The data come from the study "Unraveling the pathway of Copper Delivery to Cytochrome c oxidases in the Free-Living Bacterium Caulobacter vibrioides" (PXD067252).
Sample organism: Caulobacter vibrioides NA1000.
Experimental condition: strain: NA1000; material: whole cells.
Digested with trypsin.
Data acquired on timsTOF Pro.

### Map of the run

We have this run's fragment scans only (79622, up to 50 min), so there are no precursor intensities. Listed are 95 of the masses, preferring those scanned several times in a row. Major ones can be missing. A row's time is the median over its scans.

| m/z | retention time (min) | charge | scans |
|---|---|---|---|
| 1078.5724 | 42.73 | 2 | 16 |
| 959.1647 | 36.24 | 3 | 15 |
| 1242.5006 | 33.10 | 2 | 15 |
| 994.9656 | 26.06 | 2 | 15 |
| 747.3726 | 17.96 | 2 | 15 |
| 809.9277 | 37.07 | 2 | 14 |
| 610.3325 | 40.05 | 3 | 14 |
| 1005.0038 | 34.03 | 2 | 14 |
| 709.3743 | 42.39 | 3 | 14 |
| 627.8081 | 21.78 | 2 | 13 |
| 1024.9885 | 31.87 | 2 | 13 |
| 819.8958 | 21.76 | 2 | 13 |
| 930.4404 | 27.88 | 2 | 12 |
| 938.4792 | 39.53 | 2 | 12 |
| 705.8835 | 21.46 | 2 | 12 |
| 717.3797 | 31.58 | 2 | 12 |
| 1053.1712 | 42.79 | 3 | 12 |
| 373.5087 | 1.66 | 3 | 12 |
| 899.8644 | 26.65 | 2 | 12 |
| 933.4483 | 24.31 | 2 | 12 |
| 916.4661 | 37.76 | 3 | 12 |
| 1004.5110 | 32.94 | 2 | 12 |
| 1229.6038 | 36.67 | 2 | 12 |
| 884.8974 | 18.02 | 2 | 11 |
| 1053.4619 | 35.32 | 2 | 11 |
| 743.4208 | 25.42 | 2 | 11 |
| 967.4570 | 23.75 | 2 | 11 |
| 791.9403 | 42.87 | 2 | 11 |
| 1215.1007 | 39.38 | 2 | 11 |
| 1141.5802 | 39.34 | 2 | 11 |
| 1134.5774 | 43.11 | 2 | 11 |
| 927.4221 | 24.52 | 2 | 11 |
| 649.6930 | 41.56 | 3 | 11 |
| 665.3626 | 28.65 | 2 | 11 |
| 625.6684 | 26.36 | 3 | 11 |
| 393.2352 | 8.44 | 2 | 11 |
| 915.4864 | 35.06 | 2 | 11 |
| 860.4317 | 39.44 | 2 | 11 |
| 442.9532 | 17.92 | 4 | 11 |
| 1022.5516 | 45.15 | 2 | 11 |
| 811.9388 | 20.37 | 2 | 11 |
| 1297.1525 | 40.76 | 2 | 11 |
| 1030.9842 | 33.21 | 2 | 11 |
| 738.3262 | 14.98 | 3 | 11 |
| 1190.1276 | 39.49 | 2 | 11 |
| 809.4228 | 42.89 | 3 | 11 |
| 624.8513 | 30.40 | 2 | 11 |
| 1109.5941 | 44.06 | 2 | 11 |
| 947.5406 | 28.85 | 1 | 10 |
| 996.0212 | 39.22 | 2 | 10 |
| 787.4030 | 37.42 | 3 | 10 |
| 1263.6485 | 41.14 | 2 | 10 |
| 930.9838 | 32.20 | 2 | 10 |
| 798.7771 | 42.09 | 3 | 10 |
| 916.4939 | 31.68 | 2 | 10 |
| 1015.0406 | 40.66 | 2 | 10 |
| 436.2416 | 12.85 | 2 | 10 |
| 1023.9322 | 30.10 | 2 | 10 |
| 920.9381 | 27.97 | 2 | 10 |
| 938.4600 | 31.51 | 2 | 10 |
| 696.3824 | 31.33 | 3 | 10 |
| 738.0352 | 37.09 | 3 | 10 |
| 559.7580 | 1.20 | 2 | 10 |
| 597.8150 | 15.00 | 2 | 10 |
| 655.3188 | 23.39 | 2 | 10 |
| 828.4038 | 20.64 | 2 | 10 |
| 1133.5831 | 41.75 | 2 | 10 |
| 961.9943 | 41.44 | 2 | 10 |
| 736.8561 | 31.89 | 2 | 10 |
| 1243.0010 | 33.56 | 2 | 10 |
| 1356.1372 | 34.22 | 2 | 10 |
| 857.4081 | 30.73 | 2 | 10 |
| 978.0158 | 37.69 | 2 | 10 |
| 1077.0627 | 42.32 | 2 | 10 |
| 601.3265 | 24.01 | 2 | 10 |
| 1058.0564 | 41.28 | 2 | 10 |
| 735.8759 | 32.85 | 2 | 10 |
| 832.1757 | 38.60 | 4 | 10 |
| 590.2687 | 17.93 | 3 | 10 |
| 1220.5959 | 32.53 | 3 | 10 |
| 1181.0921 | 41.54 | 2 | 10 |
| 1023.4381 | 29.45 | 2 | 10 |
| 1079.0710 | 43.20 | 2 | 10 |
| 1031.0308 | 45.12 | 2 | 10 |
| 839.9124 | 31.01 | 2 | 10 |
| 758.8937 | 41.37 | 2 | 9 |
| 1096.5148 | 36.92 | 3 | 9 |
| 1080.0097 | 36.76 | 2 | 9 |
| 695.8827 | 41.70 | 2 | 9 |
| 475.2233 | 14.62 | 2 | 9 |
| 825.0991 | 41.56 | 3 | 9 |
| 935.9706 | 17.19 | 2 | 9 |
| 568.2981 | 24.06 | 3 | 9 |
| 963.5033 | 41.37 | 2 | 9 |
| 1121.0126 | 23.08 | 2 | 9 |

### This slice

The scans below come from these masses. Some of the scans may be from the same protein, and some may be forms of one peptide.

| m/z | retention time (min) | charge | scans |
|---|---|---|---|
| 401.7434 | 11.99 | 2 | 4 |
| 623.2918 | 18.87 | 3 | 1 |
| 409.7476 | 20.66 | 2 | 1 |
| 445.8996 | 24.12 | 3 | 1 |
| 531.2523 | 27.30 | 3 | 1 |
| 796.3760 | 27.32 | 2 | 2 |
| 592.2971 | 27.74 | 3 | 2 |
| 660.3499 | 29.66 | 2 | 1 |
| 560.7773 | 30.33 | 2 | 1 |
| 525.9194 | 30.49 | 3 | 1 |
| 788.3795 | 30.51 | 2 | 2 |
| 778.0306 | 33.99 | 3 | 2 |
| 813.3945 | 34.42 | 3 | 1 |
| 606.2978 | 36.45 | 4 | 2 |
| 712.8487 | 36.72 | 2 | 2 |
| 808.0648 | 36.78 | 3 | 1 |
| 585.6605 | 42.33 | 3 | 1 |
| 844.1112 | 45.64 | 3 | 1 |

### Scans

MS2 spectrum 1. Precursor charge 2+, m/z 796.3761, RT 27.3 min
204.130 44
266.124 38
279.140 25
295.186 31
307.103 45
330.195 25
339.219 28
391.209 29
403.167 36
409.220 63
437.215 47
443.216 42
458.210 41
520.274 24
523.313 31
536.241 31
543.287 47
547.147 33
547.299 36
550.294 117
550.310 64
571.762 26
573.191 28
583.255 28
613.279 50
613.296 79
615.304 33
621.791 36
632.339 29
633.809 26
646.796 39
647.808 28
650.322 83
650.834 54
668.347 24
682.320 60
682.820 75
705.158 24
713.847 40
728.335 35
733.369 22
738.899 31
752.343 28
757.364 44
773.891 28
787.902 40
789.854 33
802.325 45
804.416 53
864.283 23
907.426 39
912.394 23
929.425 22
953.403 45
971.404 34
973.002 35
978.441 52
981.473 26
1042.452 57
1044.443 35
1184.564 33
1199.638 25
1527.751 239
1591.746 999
Ion assignments: 204.130 = y2, 409.220 = a4, 437.215 = b4, 550.294 = b5, 571.762 = b10++, 613.296 = y5, 646.796 = y11++, 650.322 = y12-CH4SO++, 682.320 = y12++, 682.820 = y12++ M+1, 728.335 = y6, 953.403 = y8-H2O, 971.404 = y8, 1042.452 = y9, 1591.746 = precursor
Peptide candidates: {"LDAHLADQDYM[Oxidation]VGK": 0.99}

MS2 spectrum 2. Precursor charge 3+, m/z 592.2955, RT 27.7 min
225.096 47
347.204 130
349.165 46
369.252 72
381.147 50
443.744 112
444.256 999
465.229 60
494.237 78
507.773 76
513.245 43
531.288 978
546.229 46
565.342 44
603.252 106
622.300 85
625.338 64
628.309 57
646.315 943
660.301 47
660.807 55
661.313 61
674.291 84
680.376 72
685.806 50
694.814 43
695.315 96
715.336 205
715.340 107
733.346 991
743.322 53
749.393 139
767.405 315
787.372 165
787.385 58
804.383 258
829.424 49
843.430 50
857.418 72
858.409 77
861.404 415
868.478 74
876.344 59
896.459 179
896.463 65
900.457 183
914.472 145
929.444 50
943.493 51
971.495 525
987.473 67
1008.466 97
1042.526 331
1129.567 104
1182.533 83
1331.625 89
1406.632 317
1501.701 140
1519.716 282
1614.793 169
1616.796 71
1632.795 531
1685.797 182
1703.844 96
Ion assignments: 225.096 = int SH, 347.204 = y3, 369.252 = b4, 444.256 = y4, 531.288 = y5, 628.309 = y6-H2O, 646.315 = y6, 660.301 = y13++, 660.807 = y13++ M+1, 661.313 = y13++ M+2, 680.376 = b7, 694.814 = y14-H2O++, 715.336 = y7-H2O, 733.346 = y7, 749.393 = b8-H2O, 767.405 = b8, 804.383 = y8, 861.404 = y9, 896.463 = b9-H2O, 914.472 = b9, 943.493 = a10, 971.495 = b10, 1008.466 = y10, 1042.526 = b11, 1129.567 = b12, 1182.533 = y12, 1331.625 = b14, 1406.632 = y14, 1501.701 = y15-H2O, 1519.716 = y15, 1614.793 = y16-H2O, 1632.795 = y16, 1703.844 = y17
Peptide candidates: {"AALLSHSSFGASDSPTAR": 0.99}

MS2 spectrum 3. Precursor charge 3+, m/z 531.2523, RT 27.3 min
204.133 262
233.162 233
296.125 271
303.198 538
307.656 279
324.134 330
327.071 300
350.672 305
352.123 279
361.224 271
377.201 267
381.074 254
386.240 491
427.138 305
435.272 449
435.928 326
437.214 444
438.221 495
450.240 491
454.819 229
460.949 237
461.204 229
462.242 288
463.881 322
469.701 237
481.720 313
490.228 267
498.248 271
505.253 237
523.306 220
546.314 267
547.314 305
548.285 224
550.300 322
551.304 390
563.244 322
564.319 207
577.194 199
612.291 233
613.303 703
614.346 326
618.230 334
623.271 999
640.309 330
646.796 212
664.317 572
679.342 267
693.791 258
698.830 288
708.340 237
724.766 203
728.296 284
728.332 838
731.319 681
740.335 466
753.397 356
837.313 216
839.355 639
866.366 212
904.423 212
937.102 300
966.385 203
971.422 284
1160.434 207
The same neutral mass as scan 1, in a different charge state and at about the same time. Shared peaks include scan 1's b4, b5, y2, y5, y6, y8 and y11++.
Ion assignments: 204.133 = y2, 303.198 = y3, 386.240 = y4-CH4SO, 437.214 = b4, 450.240 = y4, 481.720 = b9-NH3++, 490.228 = b9++, 550.300 = b5, 563.244 = b10-NH3++, 613.303 = y5, 646.796 = y11++, 728.332 = y6, 731.319 = y13-NH3++, 839.355 = y7-NH3, 971.422 = y8
Peptide candidates: {"LDAHLADQDYM[Oxidation]VGK": 0.99}

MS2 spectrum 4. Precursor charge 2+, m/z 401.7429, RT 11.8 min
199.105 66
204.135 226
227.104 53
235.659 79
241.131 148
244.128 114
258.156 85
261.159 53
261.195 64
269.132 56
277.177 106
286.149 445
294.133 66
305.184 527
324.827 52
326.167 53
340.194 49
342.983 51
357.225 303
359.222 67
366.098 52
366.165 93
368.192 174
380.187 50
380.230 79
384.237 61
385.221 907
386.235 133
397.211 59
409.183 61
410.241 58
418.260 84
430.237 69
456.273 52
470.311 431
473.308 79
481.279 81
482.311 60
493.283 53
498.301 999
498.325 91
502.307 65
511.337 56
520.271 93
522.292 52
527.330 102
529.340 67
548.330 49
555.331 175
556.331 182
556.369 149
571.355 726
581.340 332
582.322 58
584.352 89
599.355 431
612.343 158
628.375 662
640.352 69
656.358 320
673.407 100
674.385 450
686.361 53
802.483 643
Ion assignments: 204.135 = y2, 258.156 = a2, 286.149 = b2, 305.184 = y3, 357.225 = a3, 368.192 = b3-NH3, 385.221 = b3, 418.260 = y4, 470.311 = a4, 481.279 = b4-NH3, 498.301 = b4, 571.355 = a5, 581.340 = b5-H2O, 582.322 = b5-NH3, 599.355 = b5, 628.375 = y6-H2O, 802.483 = precursor
Peptide candidates: {"REVITGK": 0.80}

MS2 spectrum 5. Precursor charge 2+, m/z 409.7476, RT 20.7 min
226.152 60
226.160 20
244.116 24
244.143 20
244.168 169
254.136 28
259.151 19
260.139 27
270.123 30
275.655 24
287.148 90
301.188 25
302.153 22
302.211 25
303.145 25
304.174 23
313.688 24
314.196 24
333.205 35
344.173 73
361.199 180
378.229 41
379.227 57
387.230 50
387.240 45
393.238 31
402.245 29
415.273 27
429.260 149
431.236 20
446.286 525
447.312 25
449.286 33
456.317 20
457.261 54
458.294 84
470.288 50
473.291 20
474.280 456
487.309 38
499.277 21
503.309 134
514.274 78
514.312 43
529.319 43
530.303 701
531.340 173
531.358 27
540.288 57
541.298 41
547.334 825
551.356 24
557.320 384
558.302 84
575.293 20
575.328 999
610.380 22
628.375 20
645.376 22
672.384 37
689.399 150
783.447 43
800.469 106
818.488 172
Ion assignments: 226.152 = y2-H2O, 244.168 = y2, 287.148 = b2-NH3, 304.174 = b2, 333.205 = a3, 344.173 = b3-NH3, 361.199 = b3, 446.286 = a4, 457.261 = b4-NH3, 458.294 = y4, 474.280 = b4, 547.334 = a5, 557.320 = b5-H2O, 558.302 = b5-NH3, 575.328 = b5, 672.384 = b6, 818.488 = precursor
Peptide candidates: {"RFGLTPK": 0.98}

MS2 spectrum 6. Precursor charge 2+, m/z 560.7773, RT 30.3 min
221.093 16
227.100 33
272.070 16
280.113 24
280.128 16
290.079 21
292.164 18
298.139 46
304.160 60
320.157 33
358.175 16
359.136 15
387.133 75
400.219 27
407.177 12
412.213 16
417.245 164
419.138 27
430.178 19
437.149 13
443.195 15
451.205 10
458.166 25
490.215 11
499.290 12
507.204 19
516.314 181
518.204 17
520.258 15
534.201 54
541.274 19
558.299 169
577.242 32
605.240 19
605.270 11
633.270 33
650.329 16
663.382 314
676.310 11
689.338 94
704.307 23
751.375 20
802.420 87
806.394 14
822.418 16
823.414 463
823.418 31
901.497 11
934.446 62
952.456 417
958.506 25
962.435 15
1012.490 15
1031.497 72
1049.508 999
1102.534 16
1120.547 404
Ion assignments: 227.100 = int PE, 272.070 = int EC[Carbamidomethyl]-H2O, 280.128 = b3-H2O, 290.079 = int EC[Carbamidomethyl], 298.139 = b3, 304.160 = y2, 387.133 = int PEC[Carbamidomethyl], 400.219 = y3-NH3, 407.177 = int C[Carbamidomethyl]FV, 412.213 = y6++, 417.245 = y3, 419.138 = int EC[Carbamidomethyl]F-H2O, 430.178 = a4, 437.149 = int EC[Carbamidomethyl]F, 458.166 = b4, 499.290 = y4-NH3, 516.314 = y4, 520.258 = int C[Carbamidomethyl]FVI, 534.201 = int PEC[Carbamidomethyl]F, 577.242 = a5, 605.240 = b5, 633.270 = int PEC[Carbamidomethyl]FV, 663.382 = y5, 676.310 = a6, 704.307 = b6, 806.394 = y6-NH3, 823.414 = y6, 934.446 = y7-H2O, 952.456 = y7, 1031.497 = y8-H2O, 1049.508 = y8, 1120.547 = precursor
Peptide candidates: {"APEC[Carbamidomethyl]FVIER": 0.99}
Another precursor seems to contribute: YGVLMPNTAR (2+), giving 221.093 = b2, 558.299 = y5, 689.338 = y6, 802.420 = y7, 901.497 = y8

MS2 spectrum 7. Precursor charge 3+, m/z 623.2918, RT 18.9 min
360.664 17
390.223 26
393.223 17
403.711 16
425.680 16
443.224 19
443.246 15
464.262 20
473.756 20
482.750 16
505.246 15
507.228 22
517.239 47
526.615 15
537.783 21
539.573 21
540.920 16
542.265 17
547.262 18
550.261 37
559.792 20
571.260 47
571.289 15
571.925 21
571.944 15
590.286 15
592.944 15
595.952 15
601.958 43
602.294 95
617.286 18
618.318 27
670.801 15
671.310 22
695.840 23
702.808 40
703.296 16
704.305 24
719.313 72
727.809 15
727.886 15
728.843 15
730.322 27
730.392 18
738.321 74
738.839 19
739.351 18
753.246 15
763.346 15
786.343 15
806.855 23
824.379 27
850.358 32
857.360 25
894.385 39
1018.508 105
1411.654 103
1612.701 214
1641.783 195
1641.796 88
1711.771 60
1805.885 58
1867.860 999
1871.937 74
Ion assignments: 393.223 = b4, 403.711 = b8++, 425.680 = y7++, 443.246 = b9-H2O++, 464.262 = b5, 507.228 = y4, 571.260 = y15+++, 601.958 = precursor-CH4SO+++, 617.286 = precursor-H2O+++, 670.801 = y12-CH4SO++, 702.808 = y12++, 719.313 = y6, 738.321 = y13++, 806.855 = y14++, 850.358 = y7, 1018.508 = b10, 1612.701 = y14, 1711.771 = y15, 1867.860 = precursor
Peptide candidates: {"GVVHAGREPDMPDNM[Oxidation]AR": 0.99}

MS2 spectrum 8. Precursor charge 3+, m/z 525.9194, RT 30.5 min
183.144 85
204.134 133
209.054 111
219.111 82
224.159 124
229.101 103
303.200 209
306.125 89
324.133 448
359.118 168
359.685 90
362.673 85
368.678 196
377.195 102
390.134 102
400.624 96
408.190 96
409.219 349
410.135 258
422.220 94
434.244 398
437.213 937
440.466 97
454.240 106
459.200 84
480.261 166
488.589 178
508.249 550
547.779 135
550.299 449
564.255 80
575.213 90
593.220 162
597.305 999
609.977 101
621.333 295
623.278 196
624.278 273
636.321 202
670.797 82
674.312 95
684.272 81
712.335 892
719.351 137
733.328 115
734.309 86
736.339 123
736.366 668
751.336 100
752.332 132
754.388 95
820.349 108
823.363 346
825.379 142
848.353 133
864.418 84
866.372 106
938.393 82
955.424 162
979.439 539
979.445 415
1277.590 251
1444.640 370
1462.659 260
Against scan 3, this peptide measures about 16.00 Da lighter. Recurring here: scan 3's b4, b5, y2 and y3. Shifted by that mass: that scan's y4 to 434.244, y5 to 597.305, y6 to 712.335, y8 to 955.424.
Ion assignments: 204.134 = y2, 219.111 = b4++, 303.200 = y3, 359.118 = int DQD, 359.685 = b7-H2O++, 368.678 = b7++, 409.219 = a4, 410.135 = int DYM, 434.244 = y4, 437.213 = b4, 550.299 = b5, 597.305 = y5, 621.333 = b6, 674.312 = y12++, 712.335 = y6, 736.366 = b7, 823.363 = y7-NH3, 864.418 = b8, 938.393 = y8-NH3, 955.424 = y8, 979.445 = b9, 1444.640 = y13-H2O, 1462.659 = y13
Peptide candidates: {"LDAHLADQDYMVGK": 0.99}

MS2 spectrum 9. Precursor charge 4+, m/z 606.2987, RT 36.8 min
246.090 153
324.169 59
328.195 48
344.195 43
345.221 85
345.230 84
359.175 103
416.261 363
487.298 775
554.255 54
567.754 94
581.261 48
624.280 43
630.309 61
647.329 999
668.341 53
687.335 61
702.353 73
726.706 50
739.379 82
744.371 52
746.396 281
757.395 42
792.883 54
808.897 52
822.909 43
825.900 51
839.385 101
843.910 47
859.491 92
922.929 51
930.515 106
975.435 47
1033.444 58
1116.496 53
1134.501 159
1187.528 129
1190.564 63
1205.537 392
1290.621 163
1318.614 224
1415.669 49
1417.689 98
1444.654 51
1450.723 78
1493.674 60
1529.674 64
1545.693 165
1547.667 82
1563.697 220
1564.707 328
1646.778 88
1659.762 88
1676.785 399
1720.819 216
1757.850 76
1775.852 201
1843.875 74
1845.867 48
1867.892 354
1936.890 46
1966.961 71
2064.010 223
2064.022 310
Ion assignments: 246.090 = b2, 324.169 = y6++, 328.195 = y3-NH3, 344.195 = int PVF, 345.221 = y3, 359.175 = b3, 416.261 = y4, 487.298 = y5, 630.309 = y6-NH3, 647.329 = y6, 746.396 = y7, 859.491 = y8, 930.515 = y9, 1450.723 = y14-H2O, 1545.693 = b14-H2O, 1563.697 = b14, 1564.707 = b14 M+1, 1659.762 = b15-NH3, 1676.785 = b15, 1720.819 = y16, 1757.850 = b16-H2O, 1775.852 = b16, 1867.892 = y17, 1966.961 = y18, 2064.010 = y19
Peptide candidates: {"MNIPVFHDDQHGTAIVC[Carbamidomethyl]AAAVR": 0.99}

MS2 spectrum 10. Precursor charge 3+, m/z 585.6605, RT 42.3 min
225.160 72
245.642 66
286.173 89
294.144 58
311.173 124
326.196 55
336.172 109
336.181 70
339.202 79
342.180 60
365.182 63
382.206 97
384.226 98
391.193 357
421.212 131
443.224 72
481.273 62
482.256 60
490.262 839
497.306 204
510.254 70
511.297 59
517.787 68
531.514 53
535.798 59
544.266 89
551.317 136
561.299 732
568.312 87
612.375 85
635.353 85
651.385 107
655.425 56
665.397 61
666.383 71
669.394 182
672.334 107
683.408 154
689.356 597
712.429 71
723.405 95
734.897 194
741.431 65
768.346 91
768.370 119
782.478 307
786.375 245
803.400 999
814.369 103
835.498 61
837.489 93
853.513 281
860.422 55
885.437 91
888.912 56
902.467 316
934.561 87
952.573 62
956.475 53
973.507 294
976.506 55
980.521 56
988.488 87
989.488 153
Ion assignments: 336.181 = y6-H2O++, 384.226 = b4, 391.193 = y3, 443.224 = y8-NH3++, 490.262 = y4, 497.306 = b5, 544.266 = y5-NH3, 561.299 = y5, 651.385 = b7-H2O, 669.394 = b7, 672.334 = y6-NH3, 689.356 = y6, 734.897 = y14-NH3++, 782.478 = b8, 786.375 = y7-NH3, 803.400 = y7, 835.498 = b9-H2O, 853.513 = b9, 885.437 = y8-NH3, 902.467 = y8, 934.561 = b10-H2O, 952.573 = b10, 956.475 = y9-NH3, 973.507 = y9
Peptide candidates: {"GIVNLTALAVNQAVSER": 0.99}

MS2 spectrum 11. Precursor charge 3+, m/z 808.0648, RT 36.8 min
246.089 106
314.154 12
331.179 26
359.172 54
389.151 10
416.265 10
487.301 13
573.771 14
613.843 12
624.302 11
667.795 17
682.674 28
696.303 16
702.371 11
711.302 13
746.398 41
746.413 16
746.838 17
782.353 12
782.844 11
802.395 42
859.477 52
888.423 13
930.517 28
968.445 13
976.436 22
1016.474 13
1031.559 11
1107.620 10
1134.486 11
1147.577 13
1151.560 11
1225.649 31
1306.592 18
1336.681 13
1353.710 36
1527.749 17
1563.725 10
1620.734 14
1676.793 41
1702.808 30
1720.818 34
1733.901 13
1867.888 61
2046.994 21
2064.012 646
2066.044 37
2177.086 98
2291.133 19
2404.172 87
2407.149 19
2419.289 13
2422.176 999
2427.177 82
Same neutral mass as scan 9, at another charge and at about the same time. The peaks in common include that scan's y4, y5, y7, y8, y9, y16, y17 and y19.
Ion assignments: 246.089 = b2, 331.179 = a3, 359.172 = b3, 416.265 = y4, 487.301 = y5, 667.795 = b11++, 696.303 = b12++, 702.371 = b6, 746.398 = y7, 746.838 = b13++, 782.353 = b14++, 802.395 = precursor-NH3+++, 859.477 = y8, 888.423 = b16++, 930.517 = y9, 968.445 = b17++, 1031.559 = y10, 1225.649 = y12, 1336.681 = y13-NH3, 1353.710 = y13, 1563.725 = b14, 1676.793 = b15, 1702.808 = y16-H2O, 1720.818 = y16, 1867.888 = y17, 2046.994 = y19-NH3, 2064.012 = y19, 2177.086 = y20, 2291.133 = y21, 2422.176 = precursor
Peptide candidates: {"MNIPVFHDDQHGTAIVC[Carbamidomethyl]AAAVR": 0.99}

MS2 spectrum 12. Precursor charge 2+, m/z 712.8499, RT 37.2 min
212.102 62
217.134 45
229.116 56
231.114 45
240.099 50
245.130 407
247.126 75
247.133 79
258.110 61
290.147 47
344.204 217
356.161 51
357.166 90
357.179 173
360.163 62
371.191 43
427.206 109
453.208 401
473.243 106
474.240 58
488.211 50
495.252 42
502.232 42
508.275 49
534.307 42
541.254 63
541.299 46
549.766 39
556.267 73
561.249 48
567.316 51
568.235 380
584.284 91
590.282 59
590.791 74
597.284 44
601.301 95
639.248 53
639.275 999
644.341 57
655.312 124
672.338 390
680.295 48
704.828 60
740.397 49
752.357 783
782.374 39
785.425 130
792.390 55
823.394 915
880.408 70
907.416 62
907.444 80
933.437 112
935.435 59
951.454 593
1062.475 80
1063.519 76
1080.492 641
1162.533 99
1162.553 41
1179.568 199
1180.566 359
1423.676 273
Ion assignments: nothing assigned
Peptide candidates: unassigned
Part of the spectrum fits: LMVEQALADYDR (2+), giving 245.130 = b2, 290.147 = y2, 453.208 = y3, 473.243 = b4, 568.235 = y4, 601.301 = b5, 639.275 = y5, 672.338 = b6, 752.357 = y6, 785.425 = b7, 823.394 = y7, 951.454 = y8, 1080.492 = y9, 1179.568 = y10

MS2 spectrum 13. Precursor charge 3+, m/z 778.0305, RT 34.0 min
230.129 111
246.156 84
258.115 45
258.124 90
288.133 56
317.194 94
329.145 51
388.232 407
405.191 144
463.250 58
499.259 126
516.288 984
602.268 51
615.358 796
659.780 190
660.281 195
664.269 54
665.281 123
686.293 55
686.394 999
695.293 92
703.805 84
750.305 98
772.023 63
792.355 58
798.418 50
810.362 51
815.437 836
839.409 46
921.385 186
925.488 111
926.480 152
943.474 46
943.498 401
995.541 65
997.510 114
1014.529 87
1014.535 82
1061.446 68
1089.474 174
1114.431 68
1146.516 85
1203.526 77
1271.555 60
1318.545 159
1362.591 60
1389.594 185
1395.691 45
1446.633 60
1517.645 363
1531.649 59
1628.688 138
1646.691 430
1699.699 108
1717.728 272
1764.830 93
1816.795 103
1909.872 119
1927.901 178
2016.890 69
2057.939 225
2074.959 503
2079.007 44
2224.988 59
Ion assignments: 230.129 = a2, 246.156 = y2, 258.124 = b2, 317.194 = y3, 329.145 = int AQE, 388.232 = y4, 405.191 = b3, 463.250 = y9-H2O++, 499.259 = y5-NH3, 516.288 = y5, 602.268 = b11++, 615.358 = y6, 659.780 = b12++, 660.281 = b12++ M+1, 686.293 = b13-H2O++, 686.394 = y7, 695.293 = b13++, 772.023 = precursor-H2O+++, 792.355 = b6, 798.418 = y8-NH3, 815.437 = y8, 839.409 = y17++, 921.385 = b7, 925.488 = y9-H2O, 926.480 = y9-NH3, 943.498 = y9, 997.510 = y10-NH3, 1014.535 = y10, 1089.474 = b9, 1146.516 = b10, 1203.526 = b11, 1318.545 = b12, 1389.594 = b13, 1517.645 = b14, 1628.688 = b15-H2O, 1646.691 = b15, 1699.699 = b16-H2O, 1717.728 = b16, 1764.830 = y18, 1816.795 = b17, 1909.872 = y19-H2O, 1927.901 = y19, 2057.939 = y20-NH3, 2074.959 = y20
Peptide candidates: {"AWFYSHEPAGGDAQEAVQAAAR": 0.99}

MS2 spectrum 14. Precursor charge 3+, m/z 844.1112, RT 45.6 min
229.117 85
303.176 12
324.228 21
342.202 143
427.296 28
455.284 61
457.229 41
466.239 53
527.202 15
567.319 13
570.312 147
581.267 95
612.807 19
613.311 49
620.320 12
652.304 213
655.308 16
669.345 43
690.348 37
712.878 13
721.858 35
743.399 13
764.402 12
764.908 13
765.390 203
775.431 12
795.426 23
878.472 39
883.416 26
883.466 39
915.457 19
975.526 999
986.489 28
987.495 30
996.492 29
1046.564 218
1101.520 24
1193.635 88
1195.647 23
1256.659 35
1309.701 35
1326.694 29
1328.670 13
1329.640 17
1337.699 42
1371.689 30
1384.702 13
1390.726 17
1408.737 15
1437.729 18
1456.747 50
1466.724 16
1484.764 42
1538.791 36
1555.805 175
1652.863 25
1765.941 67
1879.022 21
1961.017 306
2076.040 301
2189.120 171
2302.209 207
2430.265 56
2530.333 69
Ion assignments: 229.117 = b2, 303.176 = y2, 324.228 = int PLI, 342.202 = b3, 455.284 = b4, 466.239 = y3, 570.312 = b5, 581.267 = y4, 612.807 = b11++, 652.304 = y5, 655.308 = int PQADKD, 669.345 = b12++, 765.390 = y6, 775.431 = y13++, 795.426 = b7, 878.472 = y7, 883.466 = b16++, 975.526 = y8, 1046.564 = y9, 1193.635 = y10, 1309.701 = a12, 1337.699 = b12, 1484.764 = b13, 1538.791 = b14-NH3, 1555.805 = b14, 1652.863 = b15, 1765.941 = b16, 1879.022 = b17, 1961.017 = y17, 2076.040 = y18, 2189.120 = y19, 2302.209 = y20, 2530.333 = precursor
Peptide candidates: {"VEIIDPQADKDLFAPLIADYQR": 0.99}

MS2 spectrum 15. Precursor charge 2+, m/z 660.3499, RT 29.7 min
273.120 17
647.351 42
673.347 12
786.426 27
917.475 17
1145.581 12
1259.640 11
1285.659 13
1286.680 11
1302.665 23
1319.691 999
Ion assignments: 273.120 = b3, 647.351 = y5, 673.347 = b6, 786.426 = y6-NH3, 917.475 = y7-NH3, 1145.581 = b10, 1319.691 = precursor
Peptide candidates: {"SGQLMRPVFER": 0.90}

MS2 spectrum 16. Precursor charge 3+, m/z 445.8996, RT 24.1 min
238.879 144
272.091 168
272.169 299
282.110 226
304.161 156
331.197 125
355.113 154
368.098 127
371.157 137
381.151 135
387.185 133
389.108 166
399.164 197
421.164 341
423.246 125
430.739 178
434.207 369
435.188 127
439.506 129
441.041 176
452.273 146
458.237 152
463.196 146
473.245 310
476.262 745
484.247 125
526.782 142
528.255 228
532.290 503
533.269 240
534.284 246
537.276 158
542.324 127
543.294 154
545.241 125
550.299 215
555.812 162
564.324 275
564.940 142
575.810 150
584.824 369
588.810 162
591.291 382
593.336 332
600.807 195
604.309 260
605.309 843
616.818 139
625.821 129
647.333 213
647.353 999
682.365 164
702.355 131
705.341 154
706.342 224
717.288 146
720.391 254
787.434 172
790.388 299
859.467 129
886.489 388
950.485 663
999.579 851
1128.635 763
Ion assignments: 304.161 = y2, 434.207 = y3-NH3, 532.290 = y8++, 533.269 = y4-NH3, 550.299 = y4, 647.353 = y5, 886.489 = y7-CH4SO, 950.485 = y7, 999.579 = y8-CH4SO
Peptide candidates: {"SGQLM[Oxidation]RPVFER": 0.95}

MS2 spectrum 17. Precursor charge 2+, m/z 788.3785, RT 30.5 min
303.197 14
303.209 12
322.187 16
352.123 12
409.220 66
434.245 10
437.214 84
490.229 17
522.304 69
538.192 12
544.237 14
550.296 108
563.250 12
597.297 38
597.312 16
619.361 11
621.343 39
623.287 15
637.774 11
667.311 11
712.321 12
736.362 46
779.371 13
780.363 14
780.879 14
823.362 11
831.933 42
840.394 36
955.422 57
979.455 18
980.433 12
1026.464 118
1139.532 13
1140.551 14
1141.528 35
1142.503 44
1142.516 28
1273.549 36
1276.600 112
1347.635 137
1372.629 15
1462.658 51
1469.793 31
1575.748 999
Same neutral mass as scan 8, at another charge and at about the same time. Shared peaks include that scan's b7, b9, y3, y4, y5, y6, y8 and y13.
Ion assignments: 303.197 = y3, 322.187 = int AHL, 409.220 = a4, 434.245 = y4, 437.214 = b4, 490.229 = b9++, 522.304 = a5, 550.296 = b5, 563.250 = b10-NH3++, 597.312 = y5, 621.343 = b6, 712.321 = y6, 736.362 = b7, 779.371 = precursor-H2O++, 823.362 = y7-NH3, 840.394 = y7, 955.422 = y8, 979.455 = b9, 1026.464 = y9, 1139.532 = y10, 1142.516 = b10, 1273.549 = b11, 1276.600 = y11, 1347.635 = y12, 1372.629 = b12, 1462.658 = y13, 1575.748 = precursor
Peptide candidates: {"LDAHLADQDYMVGK": 0.99}

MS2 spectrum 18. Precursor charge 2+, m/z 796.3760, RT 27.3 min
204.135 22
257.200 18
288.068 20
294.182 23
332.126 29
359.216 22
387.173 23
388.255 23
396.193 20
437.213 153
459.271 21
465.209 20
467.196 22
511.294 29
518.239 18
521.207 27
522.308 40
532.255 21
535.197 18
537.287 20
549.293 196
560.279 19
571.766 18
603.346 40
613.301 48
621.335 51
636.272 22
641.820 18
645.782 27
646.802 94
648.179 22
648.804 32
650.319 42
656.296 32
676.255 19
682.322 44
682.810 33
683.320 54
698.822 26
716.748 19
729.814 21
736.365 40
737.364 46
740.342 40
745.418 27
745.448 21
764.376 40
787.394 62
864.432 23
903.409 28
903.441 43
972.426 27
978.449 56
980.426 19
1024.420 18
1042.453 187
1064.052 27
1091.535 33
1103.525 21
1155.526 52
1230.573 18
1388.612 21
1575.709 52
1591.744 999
Same precursor as scan 1 and at about the same time. The peaks in common include that scan's b4, b10++, y2, y5, y9, y11++ and y12++.
Ion assignments: 204.135 = y2, 437.213 = b4, 467.196 = int YM[Oxidation]VG, 571.766 = b10++, 613.301 = y5, 621.335 = b6, 636.272 = b11-H2O++, 646.802 = y11++, 650.319 = y12-CH4SO++, 682.322 = y12++, 736.365 = b7, 764.376 = precursor-CH4SO++, 864.432 = b8, 978.449 = y9-CH4SO, 1042.453 = y9, 1091.535 = y10-CH4SO, 1155.526 = y10, 1388.612 = b12, 1591.744 = precursor
Peptide candidates: {"LDAHLADQDYM[Oxidation]VGK": 0.99}

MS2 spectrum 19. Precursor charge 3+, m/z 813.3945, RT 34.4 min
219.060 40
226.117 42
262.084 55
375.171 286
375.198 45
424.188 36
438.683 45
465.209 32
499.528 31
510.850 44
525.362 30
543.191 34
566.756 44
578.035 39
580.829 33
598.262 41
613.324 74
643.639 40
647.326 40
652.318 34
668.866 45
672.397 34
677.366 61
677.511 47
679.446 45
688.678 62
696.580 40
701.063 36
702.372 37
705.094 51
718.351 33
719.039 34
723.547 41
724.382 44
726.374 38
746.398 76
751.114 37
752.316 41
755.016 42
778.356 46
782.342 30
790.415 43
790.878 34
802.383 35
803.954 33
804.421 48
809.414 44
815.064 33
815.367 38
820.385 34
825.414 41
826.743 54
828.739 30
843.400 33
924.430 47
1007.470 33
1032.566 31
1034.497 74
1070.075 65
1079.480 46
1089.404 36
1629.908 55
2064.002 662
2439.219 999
Against scan 11, this peptide measures about 15.99 Da heavier. Recurring here: scan 11's y7 and y19. Shifted by that mass: scan 11's b2 to 262.084, b3 to 375.171, b6 to 718.351.
Ion assignments: 262.084 = b2, 375.171 = b3, 598.262 = b10-H2O++, 613.324 = y12++, 647.326 = y6, 677.366 = y13++, 718.351 = b6, 746.398 = y7, 2064.002 = y19
Peptide candidates: {"M[Oxidation]NIPVFHDDQHGTAIVC[Carbamidomethyl]AAAVR": 0.90}

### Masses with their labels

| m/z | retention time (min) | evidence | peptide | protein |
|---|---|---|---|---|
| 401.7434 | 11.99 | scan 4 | REVITGK (uncertain) | NADP-dependent malic enzyme (A0A0H3CCV7), if the peptide is right |
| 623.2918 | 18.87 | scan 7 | GVVHAGREPDMPDNM[Oxidation]AR | NADP-dependent malic enzyme (A0A0H3CCV7) |
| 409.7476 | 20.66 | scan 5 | RFGLTPK | NADP-dependent malic enzyme (A0A0H3CCV7) |
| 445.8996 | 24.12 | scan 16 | SGQLM[Oxidation]RPVFER | NADP-dependent malic enzyme (A0A0H3CCV7) |
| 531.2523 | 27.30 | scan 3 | LDAHLADQDYM[Oxidation]VGK | Glutathione S-transferase (A0A0H3C8D0) |
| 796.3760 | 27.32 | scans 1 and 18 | LDAHLADQDYM[Oxidation]VGK | Glutathione S-transferase (A0A0H3C8D0) |
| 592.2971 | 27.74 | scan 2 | AALLSHSSFGASDSPTAR | NADP-dependent malic enzyme (A0A0H3CCV7) |
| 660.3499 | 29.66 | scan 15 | SGQLMRPVFER | NADP-dependent malic enzyme (A0A0H3CCV7) |
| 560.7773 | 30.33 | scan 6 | APEC[Carbamidomethyl]FVIER | NADP-dependent malic enzyme (A0A0H3CCV7) |
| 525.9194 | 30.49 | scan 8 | LDAHLADQDYMVGK | Glutathione S-transferase (A0A0H3C8D0) |
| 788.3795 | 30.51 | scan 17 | LDAHLADQDYMVGK | Glutathione S-transferase (A0A0H3C8D0) |
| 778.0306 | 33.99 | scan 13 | AWFYSHEPAGGDAQEAVQAAAR | Glutathione S-transferase (A0A0H3C8D0) |
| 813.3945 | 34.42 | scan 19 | M[Oxidation]NIPVFHDDQHGTAIVC[Carbamidomethyl]AAAVR | NADP-dependent malic enzyme (A0A0H3CCV7) |
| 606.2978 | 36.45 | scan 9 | MNIPVFHDDQHGTAIVC[Carbamidomethyl]AAAVR | NADP-dependent malic enzyme (A0A0H3CCV7) |
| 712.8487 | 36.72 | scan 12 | no label | - |
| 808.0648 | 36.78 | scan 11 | MNIPVFHDDQHGTAIVC[Carbamidomethyl]AAAVR | NADP-dependent malic enzyme (A0A0H3CCV7) |
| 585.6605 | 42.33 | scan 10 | GIVNLTALAVNQAVSER | NADP-dependent malic enzyme (A0A0H3CCV7) |
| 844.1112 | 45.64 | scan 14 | VEIIDPQADKDLFAPLIADYQR | NADP-dependent malic enzyme (A0A0H3CCV7) |

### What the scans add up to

- Scans 1, 3, 8, 13, 17 and 18: 2 peptides of Glutathione S-transferase (CCNA_01602, A0A0H3C8D0). These scans cover residues 111-132 and 142-155 of its 212 residues.
- Scans 2, 5, 6, 7, 9, 10, 11, 14, 15, 16 and 19: 8 peptides of NADP-dependent malic enzyme (CCNA_02704, A0A0H3CCV7). These scans cover residues 140-148, 154-175, 223-239, 426-436, 493-514, 620-644 and 739-755 of its 758 residues. Scan 4 may belong here too.